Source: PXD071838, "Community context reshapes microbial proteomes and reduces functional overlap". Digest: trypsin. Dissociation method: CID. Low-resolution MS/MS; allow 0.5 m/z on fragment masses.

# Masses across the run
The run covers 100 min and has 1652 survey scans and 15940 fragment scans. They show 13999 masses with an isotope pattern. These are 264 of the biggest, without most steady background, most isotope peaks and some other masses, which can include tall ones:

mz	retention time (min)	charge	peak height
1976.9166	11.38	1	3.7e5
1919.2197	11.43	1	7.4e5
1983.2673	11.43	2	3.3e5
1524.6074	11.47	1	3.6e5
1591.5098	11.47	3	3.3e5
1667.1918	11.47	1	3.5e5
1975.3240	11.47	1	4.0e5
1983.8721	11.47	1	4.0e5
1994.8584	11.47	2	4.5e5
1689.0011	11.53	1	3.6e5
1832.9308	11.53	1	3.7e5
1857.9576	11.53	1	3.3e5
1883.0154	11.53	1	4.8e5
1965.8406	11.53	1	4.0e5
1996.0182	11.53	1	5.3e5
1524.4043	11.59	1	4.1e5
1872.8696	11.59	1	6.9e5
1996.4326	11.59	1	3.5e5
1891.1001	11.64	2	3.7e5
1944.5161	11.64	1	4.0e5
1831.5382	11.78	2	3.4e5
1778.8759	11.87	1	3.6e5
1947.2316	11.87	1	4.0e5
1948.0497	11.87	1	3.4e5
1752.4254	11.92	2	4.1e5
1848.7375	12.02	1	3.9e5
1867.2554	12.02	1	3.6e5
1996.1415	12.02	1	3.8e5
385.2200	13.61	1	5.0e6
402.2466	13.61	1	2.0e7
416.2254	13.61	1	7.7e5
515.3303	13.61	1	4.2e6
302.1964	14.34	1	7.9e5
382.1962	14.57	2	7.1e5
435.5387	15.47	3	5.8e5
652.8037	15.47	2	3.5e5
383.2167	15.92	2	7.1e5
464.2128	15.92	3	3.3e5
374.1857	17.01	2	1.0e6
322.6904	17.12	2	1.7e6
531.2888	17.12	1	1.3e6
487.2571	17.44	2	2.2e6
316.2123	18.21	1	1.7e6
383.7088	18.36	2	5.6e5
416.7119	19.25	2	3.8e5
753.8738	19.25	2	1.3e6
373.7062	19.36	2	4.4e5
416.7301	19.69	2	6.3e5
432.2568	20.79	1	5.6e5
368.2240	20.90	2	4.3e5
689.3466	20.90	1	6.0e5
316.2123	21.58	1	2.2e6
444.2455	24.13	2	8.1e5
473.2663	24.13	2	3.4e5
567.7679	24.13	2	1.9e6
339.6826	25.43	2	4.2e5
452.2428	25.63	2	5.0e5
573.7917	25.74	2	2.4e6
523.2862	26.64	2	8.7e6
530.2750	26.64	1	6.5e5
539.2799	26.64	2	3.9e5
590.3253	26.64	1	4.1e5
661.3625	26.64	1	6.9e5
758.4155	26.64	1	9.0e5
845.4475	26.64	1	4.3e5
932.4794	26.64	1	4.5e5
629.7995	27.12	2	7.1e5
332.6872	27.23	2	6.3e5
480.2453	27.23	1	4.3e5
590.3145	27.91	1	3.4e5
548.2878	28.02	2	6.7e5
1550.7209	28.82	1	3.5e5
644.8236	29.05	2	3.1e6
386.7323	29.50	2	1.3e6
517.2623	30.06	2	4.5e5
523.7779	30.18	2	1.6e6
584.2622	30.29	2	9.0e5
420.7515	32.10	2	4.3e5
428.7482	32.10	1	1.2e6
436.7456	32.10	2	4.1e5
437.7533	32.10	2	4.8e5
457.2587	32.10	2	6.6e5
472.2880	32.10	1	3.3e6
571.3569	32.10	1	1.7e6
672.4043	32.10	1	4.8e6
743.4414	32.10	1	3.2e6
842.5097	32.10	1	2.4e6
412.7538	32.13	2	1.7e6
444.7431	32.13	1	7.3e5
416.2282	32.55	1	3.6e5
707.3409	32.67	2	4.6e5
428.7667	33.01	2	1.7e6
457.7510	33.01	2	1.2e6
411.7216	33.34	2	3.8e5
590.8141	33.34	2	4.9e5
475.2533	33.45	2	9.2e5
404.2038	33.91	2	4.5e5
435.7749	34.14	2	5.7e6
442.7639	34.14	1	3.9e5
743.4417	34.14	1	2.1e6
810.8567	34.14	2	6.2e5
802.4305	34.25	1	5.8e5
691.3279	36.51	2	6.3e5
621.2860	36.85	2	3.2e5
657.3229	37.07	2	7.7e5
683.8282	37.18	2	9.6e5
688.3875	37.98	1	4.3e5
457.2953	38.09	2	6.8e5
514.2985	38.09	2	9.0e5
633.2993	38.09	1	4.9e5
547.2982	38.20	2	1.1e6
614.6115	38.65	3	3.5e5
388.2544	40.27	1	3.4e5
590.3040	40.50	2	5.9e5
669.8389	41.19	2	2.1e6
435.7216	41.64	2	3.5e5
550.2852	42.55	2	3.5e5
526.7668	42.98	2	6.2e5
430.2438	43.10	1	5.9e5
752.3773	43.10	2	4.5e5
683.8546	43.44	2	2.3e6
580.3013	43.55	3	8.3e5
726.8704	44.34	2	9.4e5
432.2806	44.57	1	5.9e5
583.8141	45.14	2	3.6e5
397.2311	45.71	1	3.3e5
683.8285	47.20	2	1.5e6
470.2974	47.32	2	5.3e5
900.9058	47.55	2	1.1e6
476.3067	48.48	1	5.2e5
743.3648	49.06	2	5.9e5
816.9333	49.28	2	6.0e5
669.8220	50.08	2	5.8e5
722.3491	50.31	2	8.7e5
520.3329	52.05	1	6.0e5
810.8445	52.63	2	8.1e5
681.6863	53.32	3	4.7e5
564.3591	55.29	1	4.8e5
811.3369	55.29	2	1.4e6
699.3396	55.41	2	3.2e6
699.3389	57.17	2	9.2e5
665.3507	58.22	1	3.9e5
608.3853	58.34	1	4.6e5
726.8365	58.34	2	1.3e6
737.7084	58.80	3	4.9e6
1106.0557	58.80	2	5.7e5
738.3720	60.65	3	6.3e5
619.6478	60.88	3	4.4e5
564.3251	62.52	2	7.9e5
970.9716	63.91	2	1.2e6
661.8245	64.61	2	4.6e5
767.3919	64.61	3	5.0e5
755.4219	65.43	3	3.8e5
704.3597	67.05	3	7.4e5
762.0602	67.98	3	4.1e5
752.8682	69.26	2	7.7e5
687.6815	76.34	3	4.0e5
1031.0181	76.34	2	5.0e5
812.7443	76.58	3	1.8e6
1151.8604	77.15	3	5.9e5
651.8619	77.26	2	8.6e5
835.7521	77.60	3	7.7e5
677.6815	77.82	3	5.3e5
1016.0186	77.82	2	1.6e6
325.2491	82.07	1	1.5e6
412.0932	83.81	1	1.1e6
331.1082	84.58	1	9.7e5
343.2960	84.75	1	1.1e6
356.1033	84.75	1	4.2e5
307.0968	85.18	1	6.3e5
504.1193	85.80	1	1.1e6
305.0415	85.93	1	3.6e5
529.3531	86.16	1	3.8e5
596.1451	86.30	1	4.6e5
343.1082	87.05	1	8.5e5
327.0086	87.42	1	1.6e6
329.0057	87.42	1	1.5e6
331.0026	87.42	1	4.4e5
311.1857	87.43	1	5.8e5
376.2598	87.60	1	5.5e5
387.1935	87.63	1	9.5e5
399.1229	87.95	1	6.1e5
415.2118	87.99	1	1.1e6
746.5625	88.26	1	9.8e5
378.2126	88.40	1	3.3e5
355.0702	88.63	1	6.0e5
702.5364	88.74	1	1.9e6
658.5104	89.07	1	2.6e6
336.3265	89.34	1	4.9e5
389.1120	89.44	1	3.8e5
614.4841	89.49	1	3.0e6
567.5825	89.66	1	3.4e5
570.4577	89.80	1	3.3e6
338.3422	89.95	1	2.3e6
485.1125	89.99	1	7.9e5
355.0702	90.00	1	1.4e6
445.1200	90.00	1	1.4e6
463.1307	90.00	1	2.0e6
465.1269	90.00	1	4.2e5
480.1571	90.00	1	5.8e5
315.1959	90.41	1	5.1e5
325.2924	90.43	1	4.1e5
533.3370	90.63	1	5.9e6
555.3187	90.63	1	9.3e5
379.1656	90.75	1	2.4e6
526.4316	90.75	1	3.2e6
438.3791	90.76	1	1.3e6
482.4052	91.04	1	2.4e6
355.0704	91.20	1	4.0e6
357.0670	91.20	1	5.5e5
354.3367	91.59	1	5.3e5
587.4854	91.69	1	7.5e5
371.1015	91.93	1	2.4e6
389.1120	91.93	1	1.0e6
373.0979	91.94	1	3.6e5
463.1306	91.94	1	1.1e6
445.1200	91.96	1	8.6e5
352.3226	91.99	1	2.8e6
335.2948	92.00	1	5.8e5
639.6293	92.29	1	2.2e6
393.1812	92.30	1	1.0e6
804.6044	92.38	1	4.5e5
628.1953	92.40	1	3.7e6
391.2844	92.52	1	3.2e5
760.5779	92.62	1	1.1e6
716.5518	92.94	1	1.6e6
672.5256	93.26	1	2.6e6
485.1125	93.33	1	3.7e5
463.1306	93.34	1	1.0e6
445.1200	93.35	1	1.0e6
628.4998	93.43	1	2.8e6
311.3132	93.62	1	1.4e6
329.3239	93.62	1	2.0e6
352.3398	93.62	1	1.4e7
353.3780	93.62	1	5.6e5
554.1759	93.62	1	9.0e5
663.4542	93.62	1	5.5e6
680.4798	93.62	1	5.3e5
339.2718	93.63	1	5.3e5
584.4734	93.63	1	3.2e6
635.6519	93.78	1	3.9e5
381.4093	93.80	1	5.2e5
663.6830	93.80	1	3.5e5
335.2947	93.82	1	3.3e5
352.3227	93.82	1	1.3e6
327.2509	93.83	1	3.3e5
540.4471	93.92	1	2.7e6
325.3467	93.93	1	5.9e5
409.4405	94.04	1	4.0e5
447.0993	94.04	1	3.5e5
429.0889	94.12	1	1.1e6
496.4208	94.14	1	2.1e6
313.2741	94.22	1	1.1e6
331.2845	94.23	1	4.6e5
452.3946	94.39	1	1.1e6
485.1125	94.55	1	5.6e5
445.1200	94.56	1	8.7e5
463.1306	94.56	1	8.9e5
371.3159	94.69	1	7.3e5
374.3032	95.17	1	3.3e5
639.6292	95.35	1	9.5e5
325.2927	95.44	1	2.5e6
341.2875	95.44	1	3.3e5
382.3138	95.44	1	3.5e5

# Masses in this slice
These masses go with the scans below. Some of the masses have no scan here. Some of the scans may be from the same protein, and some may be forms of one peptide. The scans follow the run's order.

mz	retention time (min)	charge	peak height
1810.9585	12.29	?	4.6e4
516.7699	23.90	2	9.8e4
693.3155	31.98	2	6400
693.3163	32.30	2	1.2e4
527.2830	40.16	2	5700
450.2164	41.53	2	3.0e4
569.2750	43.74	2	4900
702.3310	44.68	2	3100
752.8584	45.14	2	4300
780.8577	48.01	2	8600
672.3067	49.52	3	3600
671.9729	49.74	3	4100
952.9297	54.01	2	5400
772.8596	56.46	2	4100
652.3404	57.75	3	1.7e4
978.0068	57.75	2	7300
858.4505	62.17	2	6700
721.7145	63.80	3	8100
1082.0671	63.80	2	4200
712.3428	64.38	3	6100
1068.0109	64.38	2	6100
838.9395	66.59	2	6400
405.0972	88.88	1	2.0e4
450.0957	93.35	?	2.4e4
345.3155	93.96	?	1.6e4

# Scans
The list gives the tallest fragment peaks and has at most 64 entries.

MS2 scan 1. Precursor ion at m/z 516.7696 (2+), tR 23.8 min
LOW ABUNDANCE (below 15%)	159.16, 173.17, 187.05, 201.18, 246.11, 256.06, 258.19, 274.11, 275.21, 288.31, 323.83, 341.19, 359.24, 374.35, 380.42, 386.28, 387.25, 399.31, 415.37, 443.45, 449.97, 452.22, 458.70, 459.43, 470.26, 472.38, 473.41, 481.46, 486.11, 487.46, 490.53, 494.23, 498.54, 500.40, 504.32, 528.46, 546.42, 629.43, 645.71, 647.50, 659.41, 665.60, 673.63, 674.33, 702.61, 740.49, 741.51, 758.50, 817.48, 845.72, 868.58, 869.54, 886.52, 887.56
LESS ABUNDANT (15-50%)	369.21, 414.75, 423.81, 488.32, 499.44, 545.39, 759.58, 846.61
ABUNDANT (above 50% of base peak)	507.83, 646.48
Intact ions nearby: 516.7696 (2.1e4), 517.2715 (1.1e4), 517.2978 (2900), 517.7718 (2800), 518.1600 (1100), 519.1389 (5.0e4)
Putative peptide: IGSTEGNINK
P(correct): 60%
Alternative assignments: LDSATNGQVK (15%)
Source protein: Gram-positive cocci surface proteins LPxTG domain-containing protein (CGS58_03585, A0A2A7AU68, Faecalibacterium prausnitzii), if the peptide is right
Fragment matches, taking the likeliest candidate: 374.35 = y3+, 545.39 = y5+, 258.19 = b3+, 359.24 = b4+, 659.41 = b7+, 886.52 = b9+, 758.50 = y7-NH3+, 341.19 = b4-H2O+, 470.26 = b5-H2O+, 868.58 = b9-H2O+, 488.32 = y4+ or b5+, 507.83 = parent-H2O++, 546.42 = y5+ 13C, 887.56 = b9+ 13C

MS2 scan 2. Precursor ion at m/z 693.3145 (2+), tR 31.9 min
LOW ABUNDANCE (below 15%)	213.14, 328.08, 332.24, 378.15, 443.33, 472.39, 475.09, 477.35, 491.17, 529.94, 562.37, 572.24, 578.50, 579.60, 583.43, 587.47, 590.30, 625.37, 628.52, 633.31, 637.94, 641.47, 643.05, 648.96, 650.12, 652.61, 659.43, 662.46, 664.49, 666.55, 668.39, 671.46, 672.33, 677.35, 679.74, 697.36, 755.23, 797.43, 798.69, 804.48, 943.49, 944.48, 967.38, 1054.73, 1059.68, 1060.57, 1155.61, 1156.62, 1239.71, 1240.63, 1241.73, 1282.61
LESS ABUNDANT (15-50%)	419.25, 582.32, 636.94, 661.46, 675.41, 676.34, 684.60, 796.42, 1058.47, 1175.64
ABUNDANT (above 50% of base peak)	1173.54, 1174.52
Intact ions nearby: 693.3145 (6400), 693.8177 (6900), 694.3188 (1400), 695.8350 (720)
Putative peptide: IVDDM[Oxidation]VDYSGQK
P(correct): 99%
Alternative assignments: none close
Source protein: ABC-type glycerol-3-phosphate transport system, substrate-binding protein (SAMN02745229_03858, A0A1M6F6Y6, Butyrivibrio fibrisolvens)
Fragment matches: 332.24 = y3+, 419.25 = y4+, 582.32 = y5+, 697.36 = y6+, 796.42 = y7+, 943.49 = y8+, 472.39 = y8++, 1058.47 = y9+, 529.94 = y9++, 1173.54 = y10+, 587.47 = y10++, 636.94 = y11++, 213.14 = b2+, 328.08 = b3+, 443.33 = b4+, 590.30 = b5+, 804.48 = b7+, 967.38 = b8+, 572.24 = b5-H2O+, 671.46 = b6-H2O+, 562.37 = a5+, 684.60 = parent-H2O++, 583.43 = y5+ 13C, 797.43 = y7+ 13C, 944.48 = y8+ 13C, 1174.52 = y10+ 13C

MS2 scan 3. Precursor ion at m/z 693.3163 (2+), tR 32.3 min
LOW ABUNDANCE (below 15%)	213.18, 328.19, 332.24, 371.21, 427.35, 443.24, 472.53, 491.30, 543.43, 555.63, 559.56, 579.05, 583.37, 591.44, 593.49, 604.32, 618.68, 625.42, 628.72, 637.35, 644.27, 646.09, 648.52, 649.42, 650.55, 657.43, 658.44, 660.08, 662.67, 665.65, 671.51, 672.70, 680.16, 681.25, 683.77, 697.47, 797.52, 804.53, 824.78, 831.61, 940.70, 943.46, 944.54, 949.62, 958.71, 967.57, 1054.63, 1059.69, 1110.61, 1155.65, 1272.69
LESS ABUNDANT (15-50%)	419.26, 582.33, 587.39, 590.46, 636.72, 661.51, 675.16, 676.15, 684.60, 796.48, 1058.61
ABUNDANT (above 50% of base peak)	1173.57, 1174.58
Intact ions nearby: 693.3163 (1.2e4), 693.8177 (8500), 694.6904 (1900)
Same precursor as scan 2 and at about the same time. The peaks in common include scan 2's y6+, y7+, y8+, y8++, y9+, y10+, y10++ and y11++.
Putative peptide: IVDDM[Oxidation]VDYSGQK
P(correct): 99%
Alternative assignments: none close
Source protein: ABC-type glycerol-3-phosphate transport system, substrate-binding protein (SAMN02745229_03858, A0A1M6F6Y6, Butyrivibrio fibrisolvens)
Fragment matches: 332.24 = y3+, 419.26 = y4+, 582.33 = y5+, 697.47 = y6+, 796.48 = y7+, 943.46 = y8+, 472.53 = y8++, 1058.61 = y9+, 1173.57 = y10+, 587.39 = y10++, 1272.69 = y11+, 636.72 = y11++, 213.18 = b2+, 328.19 = b3+, 443.24 = b4+, 590.46 = b5+, 804.53 = b7+, 967.57 = b8+, 1054.63 = b9+, 1155.65 = y10-H2O+, 671.51 = b6-H2O+, 949.62 = b8-H2O+, 661.51 = a6+, 684.60 = parent-H2O++, 583.37 = y5+ 13C, 591.44 = b5+ 13C, 672.70 = b6-H2O+ 13C, 797.52 = y7+ 13C, 944.54 = y8+ 13C, 1059.69 = y9+ 13C, 1174.58 = y10+ 13C

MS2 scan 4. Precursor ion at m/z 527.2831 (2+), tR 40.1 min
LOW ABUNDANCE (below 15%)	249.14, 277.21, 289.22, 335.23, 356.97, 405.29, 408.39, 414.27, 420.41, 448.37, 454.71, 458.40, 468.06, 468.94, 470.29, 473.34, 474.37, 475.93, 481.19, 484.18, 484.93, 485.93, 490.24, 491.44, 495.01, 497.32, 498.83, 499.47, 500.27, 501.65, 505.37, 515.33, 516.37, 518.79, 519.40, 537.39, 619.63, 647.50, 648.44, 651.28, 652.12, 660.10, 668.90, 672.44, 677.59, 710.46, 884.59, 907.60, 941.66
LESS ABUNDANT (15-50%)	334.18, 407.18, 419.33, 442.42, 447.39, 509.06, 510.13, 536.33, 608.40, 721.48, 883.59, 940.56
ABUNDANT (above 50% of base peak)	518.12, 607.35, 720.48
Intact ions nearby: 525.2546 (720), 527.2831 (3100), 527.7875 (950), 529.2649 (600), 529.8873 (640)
Putative peptide: LGYIAEPYK
P(correct): 95%
Alternative assignments: none close
Source protein: ABC-type glycerol-3-phosphate transport system, substrate-binding protein (SAMN02745229_03858, A0A1M6F6Y6, Butyrivibrio fibrisolvens)
Fragment matches: 407.18 = y3+, 536.33 = y4+, 607.35 = y5+, 720.48 = y6+, 883.59 = y7+, 442.42 = y7++, 940.56 = y8+, 334.18 = b3+, 447.39 = b4+, 647.50 = b6+, 907.60 = b8+, 500.27 = b5-H2O+, 419.33 = a4+, 518.12 = parent-H2O++, 448.37 = b4+ 13C, 537.39 = y4+ 13C, 608.40 = y5+ 13C, 648.44 = b6+ 13C, 721.48 = y6+ 13C, 884.59 = y7+ 13C, 941.66 = y8+ 13C

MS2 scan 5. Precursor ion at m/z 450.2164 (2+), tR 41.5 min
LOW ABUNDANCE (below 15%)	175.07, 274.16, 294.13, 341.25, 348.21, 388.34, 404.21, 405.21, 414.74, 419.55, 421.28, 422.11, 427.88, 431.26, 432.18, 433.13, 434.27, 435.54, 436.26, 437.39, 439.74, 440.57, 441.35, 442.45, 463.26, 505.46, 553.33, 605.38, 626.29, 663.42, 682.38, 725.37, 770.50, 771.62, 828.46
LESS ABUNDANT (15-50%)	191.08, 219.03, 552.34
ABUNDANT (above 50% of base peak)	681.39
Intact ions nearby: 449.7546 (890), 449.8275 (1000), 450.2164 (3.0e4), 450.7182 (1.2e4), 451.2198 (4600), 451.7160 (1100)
Putative peptide: AFEDYVR
P(correct): 99%
Alternative assignments: none close
Source protein: ABC-type glycerol-3-phosphate transport system, substrate-binding protein (SAMN02745229_03858, A0A1M6F6Y6, Butyrivibrio fibrisolvens)
Fragment matches: 175.07 = y1+, 274.16 = y2+, 437.39 = y3+, 552.34 = y4+, 681.39 = y5+, 414.74 = y6++, 219.03 = b2+, 348.21 = b3+, 463.26 = b4+, 626.29 = b5+, 725.37 = b6+, 663.42 = y5-H2O+, 191.08 = a2+, 441.35 = parent-H2O++, 553.33 = y4+ 13C, 682.38 = y5+ 13C

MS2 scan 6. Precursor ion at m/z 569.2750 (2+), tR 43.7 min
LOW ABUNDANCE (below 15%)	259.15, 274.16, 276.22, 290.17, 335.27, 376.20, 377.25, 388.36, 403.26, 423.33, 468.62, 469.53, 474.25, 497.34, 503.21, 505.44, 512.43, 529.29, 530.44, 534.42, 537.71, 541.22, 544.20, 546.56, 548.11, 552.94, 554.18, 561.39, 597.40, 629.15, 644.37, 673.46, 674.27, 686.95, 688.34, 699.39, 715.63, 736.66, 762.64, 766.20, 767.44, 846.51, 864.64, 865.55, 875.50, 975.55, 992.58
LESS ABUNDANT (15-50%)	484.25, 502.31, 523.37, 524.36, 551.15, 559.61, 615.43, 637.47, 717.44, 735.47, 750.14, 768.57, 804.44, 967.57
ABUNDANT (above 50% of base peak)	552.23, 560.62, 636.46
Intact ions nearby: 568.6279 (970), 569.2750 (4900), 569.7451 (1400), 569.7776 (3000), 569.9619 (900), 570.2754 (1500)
Putative peptide: SGEEVLFDGGK
P(correct): 99%
Alternative assignments: none close
Source protein: Ribonucleoside-triphosphate reductase class III catalytic subunit (SAMN02745229_03200, A0A1M6BNK1, Butyrivibrio fibrisolvens)
Fragment matches: 376.20 = y4+, 523.37 = y5+, 636.46 = y6+, 735.47 = y7+, 864.64 = y8+, 497.34 = y9++, 274.16 = b3+, 403.26 = b4+, 502.31 = b5+, 615.43 = b6+, 846.51 = y8-H2O+, 975.55 = y9-H2O+, 484.25 = b5-H2O+, 597.40 = b6-H2O+, 560.62 = parent-H2O++, 503.21 = b5+ 13C, 524.36 = y5+ 13C, 637.47 = y6+ 13C, 736.66 = y7+ 13C, 865.55 = y8+ 13C

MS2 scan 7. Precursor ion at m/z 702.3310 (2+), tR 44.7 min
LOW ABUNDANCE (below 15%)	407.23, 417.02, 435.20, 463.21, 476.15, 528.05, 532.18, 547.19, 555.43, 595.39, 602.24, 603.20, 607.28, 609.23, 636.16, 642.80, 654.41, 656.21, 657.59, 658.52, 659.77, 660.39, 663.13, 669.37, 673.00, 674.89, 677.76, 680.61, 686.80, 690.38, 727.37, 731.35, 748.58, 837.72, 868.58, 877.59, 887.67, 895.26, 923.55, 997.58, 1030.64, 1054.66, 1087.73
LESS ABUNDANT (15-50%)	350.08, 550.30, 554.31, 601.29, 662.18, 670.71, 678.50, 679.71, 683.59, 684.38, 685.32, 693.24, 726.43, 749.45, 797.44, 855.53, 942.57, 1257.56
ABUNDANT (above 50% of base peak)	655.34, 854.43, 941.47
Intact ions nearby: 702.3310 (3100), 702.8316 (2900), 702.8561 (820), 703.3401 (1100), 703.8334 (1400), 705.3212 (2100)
Putative peptide: SDFISGAATM[Oxidation]M[Oxidation]IK
P(correct): 99%
Alternative assignments: none close
Source protein: ABC-type glycerol-3-phosphate transport system, substrate-binding protein (SAMN02745229_03858, A0A1M6F6Y6, Butyrivibrio fibrisolvens)
Fragment matches: 407.23 = y3+, 554.31 = y4+, 655.34 = y5+, 726.43 = y6+, 797.44 = y7+, 854.43 = y8+, 941.47 = y9+, 1054.66 = y10+, 528.05 = y10++, 601.29 = y11++, 350.08 = b3+, 463.21 = b4+, 550.30 = b5+, 607.28 = b6+, 749.45 = b8+, 997.58 = b10+, 1257.56 = b12+, 532.18 = b5-H2O+, 660.39 = b7-H2O+, 731.35 = b8-H2O+, 435.20 = a4+, 693.24 = parent-H2O++, 656.21 = y5+ 13C, 727.37 = y6+ 13C, 855.53 = y8+ 13C, 942.57 = y9+ 13C

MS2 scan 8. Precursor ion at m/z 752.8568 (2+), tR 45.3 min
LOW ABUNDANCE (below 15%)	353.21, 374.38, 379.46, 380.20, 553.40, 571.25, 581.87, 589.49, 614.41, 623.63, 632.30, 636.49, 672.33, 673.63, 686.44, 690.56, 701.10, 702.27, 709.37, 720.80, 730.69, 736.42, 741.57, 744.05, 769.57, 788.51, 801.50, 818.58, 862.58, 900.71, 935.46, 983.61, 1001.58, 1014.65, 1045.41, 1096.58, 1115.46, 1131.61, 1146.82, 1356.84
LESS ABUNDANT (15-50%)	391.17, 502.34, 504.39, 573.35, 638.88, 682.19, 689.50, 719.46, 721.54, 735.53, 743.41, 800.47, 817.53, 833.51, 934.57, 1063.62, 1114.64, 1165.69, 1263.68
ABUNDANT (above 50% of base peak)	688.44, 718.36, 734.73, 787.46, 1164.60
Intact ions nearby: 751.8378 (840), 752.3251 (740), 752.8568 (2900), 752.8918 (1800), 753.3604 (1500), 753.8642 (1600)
Putative peptide: DIDM[Oxidation]NLVDAQQAR
P(correct): 99%
Alternative assignments: none close
Source protein: DNA topoisomerase 1 (topA, A0A1M5YUR8, Butyrivibrio fibrisolvens)
Fragment matches: 374.38 = y3+, 502.34 = y4+, 573.35 = y5+, 688.44 = y6+, 787.46 = y7+, 1014.65 = y9+, 638.88 = y11++, 718.36 = b6+, 817.53 = b7+, 1131.61 = b10+, 769.57 = y7-H2O+, 800.47 = b7-NH3+, 744.05 = parent-H2O++, 689.50 = y6+ 13C, 719.46 = b6+ 13C, 788.51 = y7+ 13C, 801.50 = b7-NH3+ 13C, 818.58 = b7+ 13C

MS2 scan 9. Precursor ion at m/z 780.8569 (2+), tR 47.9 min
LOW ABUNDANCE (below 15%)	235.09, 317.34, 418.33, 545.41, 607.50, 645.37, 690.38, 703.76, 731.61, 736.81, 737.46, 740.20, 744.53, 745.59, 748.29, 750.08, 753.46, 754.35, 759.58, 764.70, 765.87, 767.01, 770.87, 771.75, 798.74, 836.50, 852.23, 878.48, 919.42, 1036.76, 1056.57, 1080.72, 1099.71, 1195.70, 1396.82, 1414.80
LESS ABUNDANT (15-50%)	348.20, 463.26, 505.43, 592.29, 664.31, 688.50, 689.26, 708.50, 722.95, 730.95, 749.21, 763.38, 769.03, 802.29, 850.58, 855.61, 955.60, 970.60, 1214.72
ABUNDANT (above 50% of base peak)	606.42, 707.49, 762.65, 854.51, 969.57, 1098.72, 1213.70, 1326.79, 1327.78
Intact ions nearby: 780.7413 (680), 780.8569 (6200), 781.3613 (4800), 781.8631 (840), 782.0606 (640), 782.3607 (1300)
Putative peptide: SM[Oxidation]IDEDFTTSTGIK
P(correct): 99%
Alternative assignments: none close
Source protein: ABC-type glycerol-3-phosphate transport system, substrate-binding protein (SAMN02745229_03858, A0A1M6F6Y6, Butyrivibrio fibrisolvens)
Fragment matches: 317.34 = y3+, 418.33 = y4+, 505.43 = y5+, 606.42 = y6+, 707.49 = y7+, 854.51 = y8+, 969.57 = y9+, 1098.72 = y10+, 1213.70 = y11+, 1326.79 = y12+, 737.46 = y13++, 235.09 = b2+, 348.20 = b3+, 463.26 = b4+, 592.29 = b5+, 955.60 = b8+, 1056.57 = b9+, 1414.80 = b13+, 1195.70 = y11-H2O+, 836.50 = b7-H2O+ or y8-H2O+, 708.50 = y7+ 13C, 855.61 = y8+ 13C, 970.60 = y9+ 13C, 1099.71 = y10+ 13C, 1214.72 = y11+ 13C, 1327.78 = y12+ 13C

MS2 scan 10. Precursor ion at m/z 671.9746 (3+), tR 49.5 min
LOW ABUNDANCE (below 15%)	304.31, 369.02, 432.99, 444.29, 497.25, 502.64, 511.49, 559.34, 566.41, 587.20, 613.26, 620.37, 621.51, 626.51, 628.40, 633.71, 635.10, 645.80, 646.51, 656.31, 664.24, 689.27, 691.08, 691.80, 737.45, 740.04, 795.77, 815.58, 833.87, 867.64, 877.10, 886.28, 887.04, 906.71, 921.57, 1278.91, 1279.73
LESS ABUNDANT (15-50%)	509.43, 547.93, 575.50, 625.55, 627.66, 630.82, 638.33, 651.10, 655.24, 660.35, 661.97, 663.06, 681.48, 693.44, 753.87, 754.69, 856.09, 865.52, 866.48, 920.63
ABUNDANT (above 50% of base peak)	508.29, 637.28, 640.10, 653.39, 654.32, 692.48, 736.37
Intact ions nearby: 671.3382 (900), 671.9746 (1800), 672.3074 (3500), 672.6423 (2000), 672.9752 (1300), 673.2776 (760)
Putative peptide: DKYEGVDLTQEVEGM[Oxidation]ER
P(correct): 99%
Alternative assignments: none close
Source protein: ABC-type glycerol-3-phosphate transport system, substrate-binding protein (SAMN02745229_03858, A0A1M6F6Y6, Butyrivibrio fibrisolvens)
Fragment matches: 304.31 = y2+, 508.29 = y4+, 637.28 = y5+, 736.37 = y6+, 369.02 = y6++, 865.52 = y7+, 497.25 = y8++, 547.93 = y9++, 661.97 = y11++, 740.04 = y13++, 886.28 = y15++, 692.48 = b6+, 511.49 = b9++, 575.50 = b10++, 640.10 = b11++, 753.87 = b13++, 856.09 = b15++, 620.37 = y5-NH3+, 566.41 = b10-H2O++, 920.63 = b8+ or b16++, 509.43 = y4+ 13C, 638.33 = y5+ 13C, 693.44 = b6+ 13C, 737.45 = y6+ 13C

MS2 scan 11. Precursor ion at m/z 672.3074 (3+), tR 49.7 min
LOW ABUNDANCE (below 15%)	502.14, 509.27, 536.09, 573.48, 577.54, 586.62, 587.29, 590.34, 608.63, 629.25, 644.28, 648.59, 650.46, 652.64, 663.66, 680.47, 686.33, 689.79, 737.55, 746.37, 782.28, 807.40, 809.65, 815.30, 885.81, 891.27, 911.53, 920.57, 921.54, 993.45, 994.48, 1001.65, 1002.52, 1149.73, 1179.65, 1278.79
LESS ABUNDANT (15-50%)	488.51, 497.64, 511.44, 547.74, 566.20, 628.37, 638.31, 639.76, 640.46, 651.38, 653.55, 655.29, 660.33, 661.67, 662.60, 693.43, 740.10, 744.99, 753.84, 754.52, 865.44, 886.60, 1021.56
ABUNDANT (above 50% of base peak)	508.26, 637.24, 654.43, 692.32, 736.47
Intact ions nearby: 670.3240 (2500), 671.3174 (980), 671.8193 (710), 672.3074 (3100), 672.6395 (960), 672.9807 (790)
Putative peptide: DKYEGVDLTQEVEGM[Oxidation]ER picked at isotope +1
P(correct): 99%
Alternative assignments: none close
Source protein: ABC-type glycerol-3-phosphate transport system, substrate-binding protein (SAMN02745229_03858, A0A1M6F6Y6, Butyrivibrio fibrisolvens)
Fragment matches: 508.26 = y4+, 637.24 = y5+, 736.47 = y6+, 865.44 = y7+, 993.45 = y8+, 547.74 = y9++, 661.67 = y11++, 740.10 = y13++, 692.32 = b6+, 807.40 = b7+, 1021.56 = b9+, 511.44 = b9++, 639.76 = b11++, 753.84 = b13++, 680.47 = b12-H2O++, 744.99 = b13-H2O++, 911.53 = b16-H2O++, 920.57 = b16++ or b8+, 509.27 = y4+ 13C, 638.31 = y5+ 13C, 693.43 = b6+ 13C, 737.55 = y6+ 13C

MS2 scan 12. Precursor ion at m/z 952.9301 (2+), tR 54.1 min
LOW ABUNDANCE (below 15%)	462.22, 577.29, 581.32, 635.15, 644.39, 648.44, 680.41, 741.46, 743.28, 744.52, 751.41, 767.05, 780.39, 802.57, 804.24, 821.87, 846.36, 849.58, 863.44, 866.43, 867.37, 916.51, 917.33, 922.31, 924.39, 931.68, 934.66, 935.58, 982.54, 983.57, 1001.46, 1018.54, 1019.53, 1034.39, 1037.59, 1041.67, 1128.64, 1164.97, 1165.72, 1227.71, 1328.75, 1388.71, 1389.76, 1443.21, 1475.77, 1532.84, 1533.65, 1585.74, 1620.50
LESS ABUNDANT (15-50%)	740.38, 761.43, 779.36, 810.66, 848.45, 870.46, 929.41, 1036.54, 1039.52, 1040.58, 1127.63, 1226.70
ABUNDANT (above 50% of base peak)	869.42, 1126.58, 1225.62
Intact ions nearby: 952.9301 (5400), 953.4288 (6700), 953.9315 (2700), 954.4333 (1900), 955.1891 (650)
Putative peptide: GDISGSYVSGIEYDTGER
P(correct): 99%
Alternative assignments: none close
Source protein: Zinc-ribbon domain-containing protein (SAMN02745229_03601, A0A1M6DWX7, Butyrivibrio fibrisolvens)
Fragment matches: 462.22 = y4+, 577.29 = y5+, 740.38 = y6+, 869.42 = y7+, 982.54 = y8+, 1039.52 = y9+, 1126.58 = y10+, 1225.62 = y11+, 1388.71 = y12+, 1475.77 = y13+, 1532.84 = y14+, 767.05 = y14++, 810.66 = y15++, 924.39 = y17++, 680.41 = b7+, 779.36 = b8+, 866.43 = b9+, 1036.54 = b11+, 1165.72 = b12+, 1328.75 = b13+, 761.43 = b8-H2O+, 848.45 = b9-H2O+, 1018.54 = b11-H2O+, 751.41 = a8+, 741.46 = y6+ 13C, 780.39 = b8+ 13C, 849.58 = b9-H2O+ 13C, 870.46 = y7+ 13C, 983.57 = y8+ 13C, 1037.59 = b11+ 13C, 1040.58 = y9+ 13C, 1127.63 = y10+ 13C, 1226.70 = y11+ 13C, 1389.76 = y12+ 13C, 1533.65 = y14+ 13C

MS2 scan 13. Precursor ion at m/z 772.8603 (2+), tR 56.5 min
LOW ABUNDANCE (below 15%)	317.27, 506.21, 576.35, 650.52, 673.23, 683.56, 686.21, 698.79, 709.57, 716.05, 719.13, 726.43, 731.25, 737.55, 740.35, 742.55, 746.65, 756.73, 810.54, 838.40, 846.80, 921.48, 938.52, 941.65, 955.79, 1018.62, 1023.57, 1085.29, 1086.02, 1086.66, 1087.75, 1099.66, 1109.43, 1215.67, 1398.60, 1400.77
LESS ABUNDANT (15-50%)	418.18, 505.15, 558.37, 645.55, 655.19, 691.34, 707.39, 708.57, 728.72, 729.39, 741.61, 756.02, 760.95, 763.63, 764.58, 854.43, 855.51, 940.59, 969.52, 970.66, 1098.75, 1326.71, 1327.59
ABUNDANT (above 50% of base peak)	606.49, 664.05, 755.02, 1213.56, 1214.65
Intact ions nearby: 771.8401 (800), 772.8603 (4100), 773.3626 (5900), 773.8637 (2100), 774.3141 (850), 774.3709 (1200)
Compared with scan 9, this peptide measures about 15.99 Da lighter. Shared peaks include scan 9's y4+, y6+, y7+, y8+, y9+, y10+, y11+ and y12+. Moved by the same mass, divided by the ion's charge: scan 9's b5+ to 576.35, b13+ to 1398.60, y13++ to 729.39.
Putative peptide: SMIDEDFTTSTGIK
P(correct): 99%
Alternative assignments: none close
Source protein: ABC-type glycerol-3-phosphate transport system, substrate-binding protein (SAMN02745229_03858, A0A1M6F6Y6, Butyrivibrio fibrisolvens)
Fragment matches: 317.27 = y3+, 418.18 = y4+, 606.49 = y6+, 707.39 = y7+, 854.43 = y8+, 969.52 = y9+, 1098.75 = y10+, 1213.56 = y11+, 1326.71 = y12+, 664.05 = y12++, 729.39 = y13++, 576.35 = b5+, 691.34 = b6+, 838.40 = b7+, 1398.60 = b13+, 673.23 = b6-H2O+, 921.48 = b8-H2O+, 1109.43 = b10-H2O+, 855.51 = y8+ 13C, 970.66 = y9+ 13C, 1099.66 = y10+ 13C, 1214.65 = y11+ 13C, 1327.59 = y12+ 13C

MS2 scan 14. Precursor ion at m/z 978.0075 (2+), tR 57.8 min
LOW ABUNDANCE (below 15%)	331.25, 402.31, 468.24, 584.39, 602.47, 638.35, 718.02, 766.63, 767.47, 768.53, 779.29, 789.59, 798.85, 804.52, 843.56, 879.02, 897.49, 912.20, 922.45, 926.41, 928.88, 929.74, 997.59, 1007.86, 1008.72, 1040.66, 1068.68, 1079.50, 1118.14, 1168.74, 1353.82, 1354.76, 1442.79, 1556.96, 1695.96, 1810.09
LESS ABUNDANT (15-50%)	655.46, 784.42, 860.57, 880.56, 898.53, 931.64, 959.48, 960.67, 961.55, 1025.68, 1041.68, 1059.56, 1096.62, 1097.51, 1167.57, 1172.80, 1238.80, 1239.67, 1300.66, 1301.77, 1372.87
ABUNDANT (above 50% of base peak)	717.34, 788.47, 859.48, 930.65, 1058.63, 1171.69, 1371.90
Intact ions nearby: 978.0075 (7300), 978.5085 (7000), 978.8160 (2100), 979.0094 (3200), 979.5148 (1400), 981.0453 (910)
Putative peptide: VVAENAAELQAAADAEAAIK
P(correct): 99%
Alternative assignments: none close
Source protein: Large ribosomal subunit protein bL9 (rplI, A0A1M7NTM6, Xylanibacter ruminicola)
Fragment matches: 331.25 = y3+, 402.31 = y4+, 602.47 = y6+, 717.34 = y7+, 788.47 = y8+, 859.48 = y9+, 930.65 = y10+, 1058.63 = y11+, 1171.69 = y12+, 1300.66 = y13+, 1371.90 = y14+, 1442.79 = y15+, 1556.96 = y16+, 779.29 = y16++, 843.56 = y17++, 879.02 = y18++, 584.39 = b6+, 655.46 = b7+, 784.42 = b8+, 897.49 = b9+, 1025.68 = b10+, 1096.62 = b11+, 1167.57 = b12+, 1238.80 = b13+, 1695.96 = b18+, 1040.66 = y11-H2O+, 1354.76 = y14-NH3+, 638.35 = b7-NH3+, 767.47 = b8-NH3+, 880.56 = b9-NH3+, 1079.50 = b11-NH3+, 997.59 = a10+, 1353.82 = b14+ or y14-H2O+, 789.59 = y8+ 13C, 860.57 = y9+ 13C, 931.64 = y10+ 13C, 1059.56 = y11+ 13C, 1168.74 = b12+ 13C, 1172.80 = y12+ 13C, 1239.67 = b13+ 13C, 1301.77 = y13+ 13C, 1372.87 = y14+ 13C

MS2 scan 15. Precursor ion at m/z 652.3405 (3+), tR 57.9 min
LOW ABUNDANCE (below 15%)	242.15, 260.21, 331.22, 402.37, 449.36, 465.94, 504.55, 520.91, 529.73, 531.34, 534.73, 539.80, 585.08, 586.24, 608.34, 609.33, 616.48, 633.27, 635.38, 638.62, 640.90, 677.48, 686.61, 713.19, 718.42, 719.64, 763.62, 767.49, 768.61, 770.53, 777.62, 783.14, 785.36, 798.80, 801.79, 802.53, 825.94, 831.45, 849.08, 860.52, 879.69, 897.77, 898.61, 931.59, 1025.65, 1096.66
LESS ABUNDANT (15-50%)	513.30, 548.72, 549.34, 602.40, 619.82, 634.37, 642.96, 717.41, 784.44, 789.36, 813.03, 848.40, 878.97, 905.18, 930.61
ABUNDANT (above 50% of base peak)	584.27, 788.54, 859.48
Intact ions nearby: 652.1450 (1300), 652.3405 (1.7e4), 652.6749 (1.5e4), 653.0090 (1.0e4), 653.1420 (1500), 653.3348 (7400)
The same neutral mass as scan 14, at another charge and at about the same time. Shared peaks include scan 14's y3+, y4+, y6+, y7+, y8+, y9+, y10+ and y18++.
Putative peptide: VVAENAAELQAAADAEAAIK
P(correct): 99%
Alternative assignments: none close
Source protein: Large ribosomal subunit protein bL9 (rplI, A0A1M7NTM6, Xylanibacter ruminicola)
Fragment matches: 260.21 = y2+, 331.22 = y3+, 402.37 = y4+, 531.34 = y5+, 602.40 = y6+, 717.41 = y7+, 788.54 = y8+, 859.48 = y9+, 930.61 = y10+, 465.94 = y10++, 529.73 = y11++, 686.61 = y14++, 878.97 = y18++, 784.44 = b8+, 449.36 = b9++, 1025.65 = b10+, 1096.66 = b11+, 548.72 = b11++, 619.82 = b13++, 777.62 = b16++, 813.03 = b17++, 848.40 = b18++, 905.18 = b19++, 767.49 = b8-NH3+, 539.80 = b11-H2O++, 513.30 = b5+ or b10++, 584.27 = b6+ or b12++, 713.19 = b15++ or y15-H2O++, 718.42 = y7+ 13C, 785.36 = b8+ 13C, 789.36 = y8+ 13C, 860.52 = y9+ 13C, 931.59 = y10+ 13C

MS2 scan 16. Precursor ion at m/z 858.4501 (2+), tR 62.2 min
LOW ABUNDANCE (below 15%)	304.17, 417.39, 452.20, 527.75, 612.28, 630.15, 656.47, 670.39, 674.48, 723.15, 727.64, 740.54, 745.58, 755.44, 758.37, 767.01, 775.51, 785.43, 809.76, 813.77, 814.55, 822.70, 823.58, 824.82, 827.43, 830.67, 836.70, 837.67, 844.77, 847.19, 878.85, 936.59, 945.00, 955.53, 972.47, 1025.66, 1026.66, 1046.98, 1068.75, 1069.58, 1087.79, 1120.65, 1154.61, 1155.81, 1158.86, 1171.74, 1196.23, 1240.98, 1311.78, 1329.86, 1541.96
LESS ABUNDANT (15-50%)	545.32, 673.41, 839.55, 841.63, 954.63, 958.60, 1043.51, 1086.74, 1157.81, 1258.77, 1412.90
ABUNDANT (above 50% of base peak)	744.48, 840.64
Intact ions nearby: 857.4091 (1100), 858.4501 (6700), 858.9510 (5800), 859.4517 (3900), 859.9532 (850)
Putative peptide: ADSIATAQTIAQQLER
P(correct): 99%
Alternative assignments: none close
Source protein: ABC-type glycerol-3-phosphate transport system, substrate-binding protein (SAMN02745229_03858, A0A1M6F6Y6, Butyrivibrio fibrisolvens)
Fragment matches: 304.17 = y2+, 417.39 = y3+, 545.32 = y4+, 673.41 = y5+, 744.48 = y6+, 958.60 = y8+, 1086.74 = y9+, 1157.81 = y10+, 1258.77 = y11+, 1329.86 = y12+, 758.37 = b8+, 972.47 = b10+, 1043.51 = b11+, 1171.74 = b12+, 1412.90 = b14+, 1541.96 = b15+, 839.55 = y7-H2O+, 840.64 = y7-NH3+, 1068.75 = y9-H2O+, 1069.58 = y9-NH3+, 1311.78 = y12-H2O+, 612.28 = b7-H2O+, 740.54 = b8-H2O+, 954.63 = b10-H2O+, 1025.66 = b11-H2O+, 1154.61 = b12-NH3+, 630.15 = y11++ or b7+, 656.47 = y5-NH3+ or y12-H2O++, 674.48 = y5+ 13C, 745.58 = y6+ 13C, 841.63 = y7-NH3+ 13C, 1087.79 = y9+ 13C, 1158.86 = y10+ 13C

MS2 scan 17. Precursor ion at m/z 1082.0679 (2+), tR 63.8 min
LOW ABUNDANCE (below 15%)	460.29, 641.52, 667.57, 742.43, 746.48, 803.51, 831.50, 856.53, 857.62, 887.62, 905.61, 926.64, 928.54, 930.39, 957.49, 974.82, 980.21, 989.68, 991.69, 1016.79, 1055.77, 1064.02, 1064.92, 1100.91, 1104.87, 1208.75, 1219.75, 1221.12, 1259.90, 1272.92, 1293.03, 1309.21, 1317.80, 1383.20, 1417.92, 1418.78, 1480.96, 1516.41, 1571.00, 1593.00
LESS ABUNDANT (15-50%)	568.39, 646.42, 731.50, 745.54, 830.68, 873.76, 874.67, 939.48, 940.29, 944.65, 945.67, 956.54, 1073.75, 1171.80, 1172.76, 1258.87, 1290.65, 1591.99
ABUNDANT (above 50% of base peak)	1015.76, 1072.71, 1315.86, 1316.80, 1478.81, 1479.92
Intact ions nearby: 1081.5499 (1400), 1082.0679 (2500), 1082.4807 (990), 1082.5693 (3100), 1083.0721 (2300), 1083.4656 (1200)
Putative peptide: VSVTGQLYGSVGAAQVADELAK
P(correct): 99%
Alternative assignments: none close
Source protein: Large ribosomal subunit protein bL9 (rplI, A0A1M7NTM6, Xylanibacter ruminicola)
Fragment matches: 460.29 = y4+, 646.42 = y6+, 745.54 = y7+, 873.76 = y8+, 944.65 = y9+, 1015.76 = y10+, 1072.71 = y11+, 1171.80 = y12+, 1258.87 = y13+, 1315.86 = y14+, 1478.81 = y15+, 1591.99 = y16+, 905.61 = b9+, 1219.75 = b13+, 1290.65 = b14+, 1418.78 = b15+, 856.53 = y8-NH3+, 926.64 = y9-H2O+, 1055.77 = y11-NH3+, 667.57 = b7-H2O+, 830.68 = b8-H2O+, 887.62 = b9-H2O+, 1272.92 = b14-H2O+, 1571.00 = b17-H2O+, 945.67 = y9+ 13C, 1016.79 = y10+ 13C, 1172.76 = y12+ 13C, 1259.90 = y13+ 13C, 1316.80 = y14+ 13C, 1479.92 = y15+ 13C, 1593.00 = y16+ 13C

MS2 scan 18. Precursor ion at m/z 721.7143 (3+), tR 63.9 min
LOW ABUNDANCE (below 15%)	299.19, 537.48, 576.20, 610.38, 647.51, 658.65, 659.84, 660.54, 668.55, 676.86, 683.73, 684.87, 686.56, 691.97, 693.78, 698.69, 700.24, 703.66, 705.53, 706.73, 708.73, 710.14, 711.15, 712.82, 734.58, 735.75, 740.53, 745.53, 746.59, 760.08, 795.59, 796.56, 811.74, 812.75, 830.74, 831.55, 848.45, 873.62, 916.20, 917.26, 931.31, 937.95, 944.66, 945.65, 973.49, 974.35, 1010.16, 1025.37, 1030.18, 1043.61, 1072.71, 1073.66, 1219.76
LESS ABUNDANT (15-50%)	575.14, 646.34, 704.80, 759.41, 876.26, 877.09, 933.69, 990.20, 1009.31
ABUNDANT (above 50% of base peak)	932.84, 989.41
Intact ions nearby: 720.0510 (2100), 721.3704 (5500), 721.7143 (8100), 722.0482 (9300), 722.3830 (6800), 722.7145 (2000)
Same neutral mass as scan 17, at another charge and at about the same time. Recurring here: scan 17's b13+, y6+, y7+, y8+, y9+ and y11+.
Putative peptide: VSVTGQLYGSVGAAQVADELAK
P(correct): 90%
Alternative assignments: none close
Source protein: Large ribosomal subunit protein bL9 (rplI, A0A1M7NTM6, Xylanibacter ruminicola)
Fragment matches: 646.34 = y6+, 745.53 = y7+, 873.62 = y8+, 944.66 = y9+, 1072.71 = y11+, 658.65 = y14++, 989.41 = y20++, 848.45 = b8+, 575.14 = b12++, 1219.76 = b13+, 610.38 = b13++, 710.14 = b15++, 759.41 = b16++, 917.26 = b19++, 1009.31 = b21++, 668.55 = b7-NH3+, 647.51 = y6+ 13C, 746.59 = y7+ 13C

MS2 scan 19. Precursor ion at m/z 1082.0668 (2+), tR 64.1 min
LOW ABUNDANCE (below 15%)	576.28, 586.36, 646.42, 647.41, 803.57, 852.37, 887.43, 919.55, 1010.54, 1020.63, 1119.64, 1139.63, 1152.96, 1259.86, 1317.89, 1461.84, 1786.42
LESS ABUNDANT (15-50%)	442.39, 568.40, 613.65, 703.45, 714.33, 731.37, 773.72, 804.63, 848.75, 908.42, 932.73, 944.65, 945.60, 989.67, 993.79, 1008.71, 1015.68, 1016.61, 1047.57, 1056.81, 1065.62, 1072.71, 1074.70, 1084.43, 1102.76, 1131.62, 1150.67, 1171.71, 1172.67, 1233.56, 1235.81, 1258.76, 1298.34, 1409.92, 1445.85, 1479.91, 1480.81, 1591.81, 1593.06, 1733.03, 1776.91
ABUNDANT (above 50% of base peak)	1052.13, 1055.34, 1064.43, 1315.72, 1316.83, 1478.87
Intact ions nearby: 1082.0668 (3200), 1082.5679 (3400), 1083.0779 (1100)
Same neutral mass as scan 18, at another charge and at about the same time. The peaks in common include that scan's y6+, y9+ and y11+.
Putative peptide: VSVTGQLYGSVGAAQVADELAK
P(correct): 90%
Alternative assignments: none close
Source protein: Large ribosomal subunit protein bL9 (rplI, A0A1M7NTM6, Xylanibacter ruminicola)
Fragment matches: 646.42 = y6+, 944.65 = y9+, 1015.68 = y10+, 1072.71 = y11+, 1171.71 = y12+, 586.36 = y12++, 1258.76 = y13+, 1315.72 = y14+, 1478.87 = y15+, 1591.81 = y16+, 1776.91 = y18+, 442.39 = y4-H2O+, 1461.84 = y15-NH3+, 1074.70 = b11-NH3+, 1131.62 = b12-NH3+, 945.60 = y9+ 13C, 1016.61 = y10+ 13C, 1259.86 = y13+ 13C, 1479.91 = y15+ 13C

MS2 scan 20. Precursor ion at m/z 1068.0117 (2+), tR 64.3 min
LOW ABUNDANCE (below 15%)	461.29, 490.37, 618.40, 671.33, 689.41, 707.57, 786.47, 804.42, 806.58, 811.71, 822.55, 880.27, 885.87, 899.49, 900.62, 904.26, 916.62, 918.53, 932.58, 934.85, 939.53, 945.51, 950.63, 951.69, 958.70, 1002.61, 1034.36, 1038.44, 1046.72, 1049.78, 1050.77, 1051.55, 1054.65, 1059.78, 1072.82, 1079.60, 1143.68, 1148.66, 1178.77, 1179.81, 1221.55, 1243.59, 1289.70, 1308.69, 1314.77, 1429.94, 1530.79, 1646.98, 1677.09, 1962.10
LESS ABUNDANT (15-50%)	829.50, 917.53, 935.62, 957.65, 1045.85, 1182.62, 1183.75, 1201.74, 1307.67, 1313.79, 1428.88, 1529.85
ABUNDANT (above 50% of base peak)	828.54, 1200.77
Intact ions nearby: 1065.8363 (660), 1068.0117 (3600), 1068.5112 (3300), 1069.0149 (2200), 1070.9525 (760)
Putative peptide: VETEFTDIQDEPLQDSLR
P(correct): 99%
Alternative assignments: none close
Source protein: Zinc-ribbon domain-containing protein (SAMN02745229_03601, A0A1M6DWX7, Butyrivibrio fibrisolvens)
Fragment matches: 490.37 = y4+, 618.40 = y5+, 828.54 = y7+, 957.65 = y8+, 1200.77 = y10+, 1313.79 = y11+, 1428.88 = y12+, 1529.85 = y13+, 707.57 = b6+, 822.55 = b7+, 935.62 = b8+, 1178.77 = b10+, 1307.67 = b11+, 939.53 = y8-H2O+, 1054.65 = y9-H2O+, 1182.62 = y10-H2O+, 1183.75 = y10-NH3+, 689.41 = b6-H2O+, 804.42 = b7-H2O+, 917.53 = b8-H2O+, 1289.70 = b11-H2O+, 829.50 = y7+ 13C, 918.53 = b8-H2O+ 13C, 958.70 = y8+ 13C, 1179.81 = b10+ 13C, 1201.74 = y10+ 13C, 1308.69 = b11+ 13C, 1314.77 = y11+ 13C, 1429.94 = y12+ 13C, 1530.79 = y13+ 13C

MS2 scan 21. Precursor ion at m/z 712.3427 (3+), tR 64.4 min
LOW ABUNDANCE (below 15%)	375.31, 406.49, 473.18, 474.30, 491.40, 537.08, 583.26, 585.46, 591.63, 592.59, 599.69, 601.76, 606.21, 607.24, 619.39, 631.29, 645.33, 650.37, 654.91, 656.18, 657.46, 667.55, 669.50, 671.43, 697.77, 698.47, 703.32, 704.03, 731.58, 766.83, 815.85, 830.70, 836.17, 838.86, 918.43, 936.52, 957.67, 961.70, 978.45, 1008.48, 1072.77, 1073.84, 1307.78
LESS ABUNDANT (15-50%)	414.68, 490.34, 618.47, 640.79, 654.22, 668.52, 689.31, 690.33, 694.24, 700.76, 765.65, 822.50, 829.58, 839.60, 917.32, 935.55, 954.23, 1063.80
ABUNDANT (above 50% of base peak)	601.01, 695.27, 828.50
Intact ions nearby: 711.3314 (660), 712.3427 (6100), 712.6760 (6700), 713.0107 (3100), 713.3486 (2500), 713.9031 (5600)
The same neutral mass as scan 20, in a different charge state and at about the same time. The peaks in common include that scan's b7+, b8+, b11+, y4+, y5+, y7+ and y8+.
Putative peptide: VETEFTDIQDEPLQDSLR
P(correct): 99%
Alternative assignments: none close
Source protein: Zinc-ribbon domain-containing protein (SAMN02745229_03601, A0A1M6DWX7, Butyrivibrio fibrisolvens)
Fragment matches: 375.31 = y3+, 490.34 = y4+, 618.47 = y5+, 731.58 = y6+, 828.50 = y7+, 957.67 = y8+, 1072.77 = y9+, 537.08 = y9++, 601.01 = y10++, 657.46 = y11++, 765.65 = y13++, 954.23 = y16++, 822.50 = b7+, 935.55 = b8+, 1307.78 = b11+, 694.24 = b12-H2O++, 829.58 = y7+ 13C, 936.52 = b8+ 13C, 1073.84 = y9+ 13C

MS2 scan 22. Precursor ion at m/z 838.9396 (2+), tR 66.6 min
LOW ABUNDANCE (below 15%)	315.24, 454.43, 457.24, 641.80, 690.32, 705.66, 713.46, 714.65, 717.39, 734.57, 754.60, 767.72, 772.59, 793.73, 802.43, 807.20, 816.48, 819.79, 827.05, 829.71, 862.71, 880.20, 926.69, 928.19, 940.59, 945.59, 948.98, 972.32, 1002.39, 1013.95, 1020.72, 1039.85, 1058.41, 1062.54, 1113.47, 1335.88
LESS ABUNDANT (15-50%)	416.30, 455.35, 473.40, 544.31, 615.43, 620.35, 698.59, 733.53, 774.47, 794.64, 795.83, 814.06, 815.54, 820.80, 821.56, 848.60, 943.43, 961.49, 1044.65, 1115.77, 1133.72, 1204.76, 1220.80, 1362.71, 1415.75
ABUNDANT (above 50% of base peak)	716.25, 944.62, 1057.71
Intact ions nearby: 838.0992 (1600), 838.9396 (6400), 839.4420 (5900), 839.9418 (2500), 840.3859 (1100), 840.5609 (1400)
Putative peptide: LDIDYIEVTAAGTAPK
P(correct): 99%
Alternative assignments: none close
Source protein: ABC-type glycerol-3-phosphate transport system, substrate-binding protein (SAMN02745229_03858, A0A1M6F6Y6, Butyrivibrio fibrisolvens)
Fragment matches: 315.24 = y3+, 416.30 = y4+, 473.40 = y5+, 544.31 = y6+, 615.43 = y7+, 716.25 = y8+, 815.54 = y9+, 944.62 = y10+, 1057.71 = y11+, 1220.80 = y12+, 1335.88 = y13+, 457.24 = b4+, 620.35 = b5+, 733.53 = b6+, 862.71 = b7+, 961.49 = b8+, 1062.54 = b9+, 1133.72 = b10+, 1204.76 = b11+, 1362.71 = b13+, 455.35 = y5-H2O+, 943.43 = b8-H2O+, 1044.65 = b9-H2O+, 1115.77 = b10-H2O+, 1415.75 = b14-H2O+, 717.39 = y8+ 13C, 734.57 = b6+ 13C, 816.48 = y9+ 13C, 945.59 = y10+ 13C

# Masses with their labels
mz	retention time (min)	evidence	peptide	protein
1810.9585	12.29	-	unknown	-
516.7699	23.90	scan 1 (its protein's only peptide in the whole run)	IGSTEGNINK (uncertain)	Gram-positive cocci surface proteins LPxTG domain-containing protein (A0A2A7AU68), if the peptide is right (rests on one peptide)
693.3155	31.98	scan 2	IVDDM[Oxidation]VDYSGQK	ABC-type glycerol-3-phosphate transport system, substrate-binding protein (A0A1M6F6Y6)
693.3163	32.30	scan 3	IVDDM[Oxidation]VDYSGQK	ABC-type glycerol-3-phosphate transport system, substrate-binding protein (A0A1M6F6Y6)
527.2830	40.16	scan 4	LGYIAEPYK	ABC-type glycerol-3-phosphate transport system, substrate-binding protein (A0A1M6F6Y6)
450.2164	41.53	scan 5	AFEDYVR	ABC-type glycerol-3-phosphate transport system, substrate-binding protein (A0A1M6F6Y6)
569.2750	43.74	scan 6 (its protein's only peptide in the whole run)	SGEEVLFDGGK	Ribonucleoside-triphosphate reductase class III catalytic subunit (A0A1M6BNK1) (rests on one peptide)
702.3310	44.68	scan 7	SDFISGAATM[Oxidation]M[Oxidation]IK	ABC-type glycerol-3-phosphate transport system, substrate-binding protein (A0A1M6F6Y6)
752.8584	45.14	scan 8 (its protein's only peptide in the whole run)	DIDM[Oxidation]NLVDAQQAR	topA (rests on one peptide)
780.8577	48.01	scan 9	SM[Oxidation]IDEDFTTSTGIK	ABC-type glycerol-3-phosphate transport system, substrate-binding protein (A0A1M6F6Y6)
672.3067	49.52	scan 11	DKYEGVDLTQEVEGM[Oxidation]ER picked at isotope +1	ABC-type glycerol-3-phosphate transport system, substrate-binding protein (A0A1M6F6Y6)
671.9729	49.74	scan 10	DKYEGVDLTQEVEGM[Oxidation]ER	ABC-type glycerol-3-phosphate transport system, substrate-binding protein (A0A1M6F6Y6)
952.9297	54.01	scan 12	GDISGSYVSGIEYDTGER	Zinc-ribbon domain-containing protein (A0A1M6DWX7)
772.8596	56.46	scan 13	SMIDEDFTTSTGIK	ABC-type glycerol-3-phosphate transport system, substrate-binding protein (A0A1M6F6Y6)
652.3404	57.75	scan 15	VVAENAAELQAAADAEAAIK	rplI
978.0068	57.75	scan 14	VVAENAAELQAAADAEAAIK	rplI
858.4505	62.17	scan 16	ADSIATAQTIAQQLER	ABC-type glycerol-3-phosphate transport system, substrate-binding protein (A0A1M6F6Y6)
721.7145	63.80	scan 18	VSVTGQLYGSVGAAQVADELAK	rplI
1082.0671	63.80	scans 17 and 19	VSVTGQLYGSVGAAQVADELAK	rplI
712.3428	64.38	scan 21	VETEFTDIQDEPLQDSLR	Zinc-ribbon domain-containing protein (A0A1M6DWX7)
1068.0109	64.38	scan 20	VETEFTDIQDEPLQDSLR	Zinc-ribbon domain-containing protein (A0A1M6DWX7)
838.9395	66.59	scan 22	LDIDYIEVTAAGTAPK	ABC-type glycerol-3-phosphate transport system, substrate-binding protein (A0A1M6F6Y6)
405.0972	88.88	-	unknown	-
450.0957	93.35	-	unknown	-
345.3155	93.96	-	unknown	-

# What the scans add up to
- Scans 2, 3, 4, 5, 7, 9, 10, 11, 13, 16 and 22: 8 peptides of ABC-type glycerol-3-phosphate transport system, substrate-binding protein (SAMN02745229_03858, A0A1M6F6Y6, Butyrivibrio fibrisolvens). These scans cover residues 35-51, 192-200, 451-478, 512-527, 582-595, 770-776 and 844-856 of its 983 residues.
- Scans 12, 20 and 21: 2 peptides of Zinc-ribbon domain-containing protein (SAMN02745229_03601, A0A1M6DWX7, Butyrivibrio fibrisolvens). These scans cover residues 304-321 and 406-423 of its 648 residues.
- Scans 14, 15, 17, 18 and 19: 2 peptides of Large ribosomal subunit protein bL9 (rplI, A0A1M7NTM6, Xylanibacter ruminicola). These scans cover residues 83-104 and 143-162 of its 196 residues.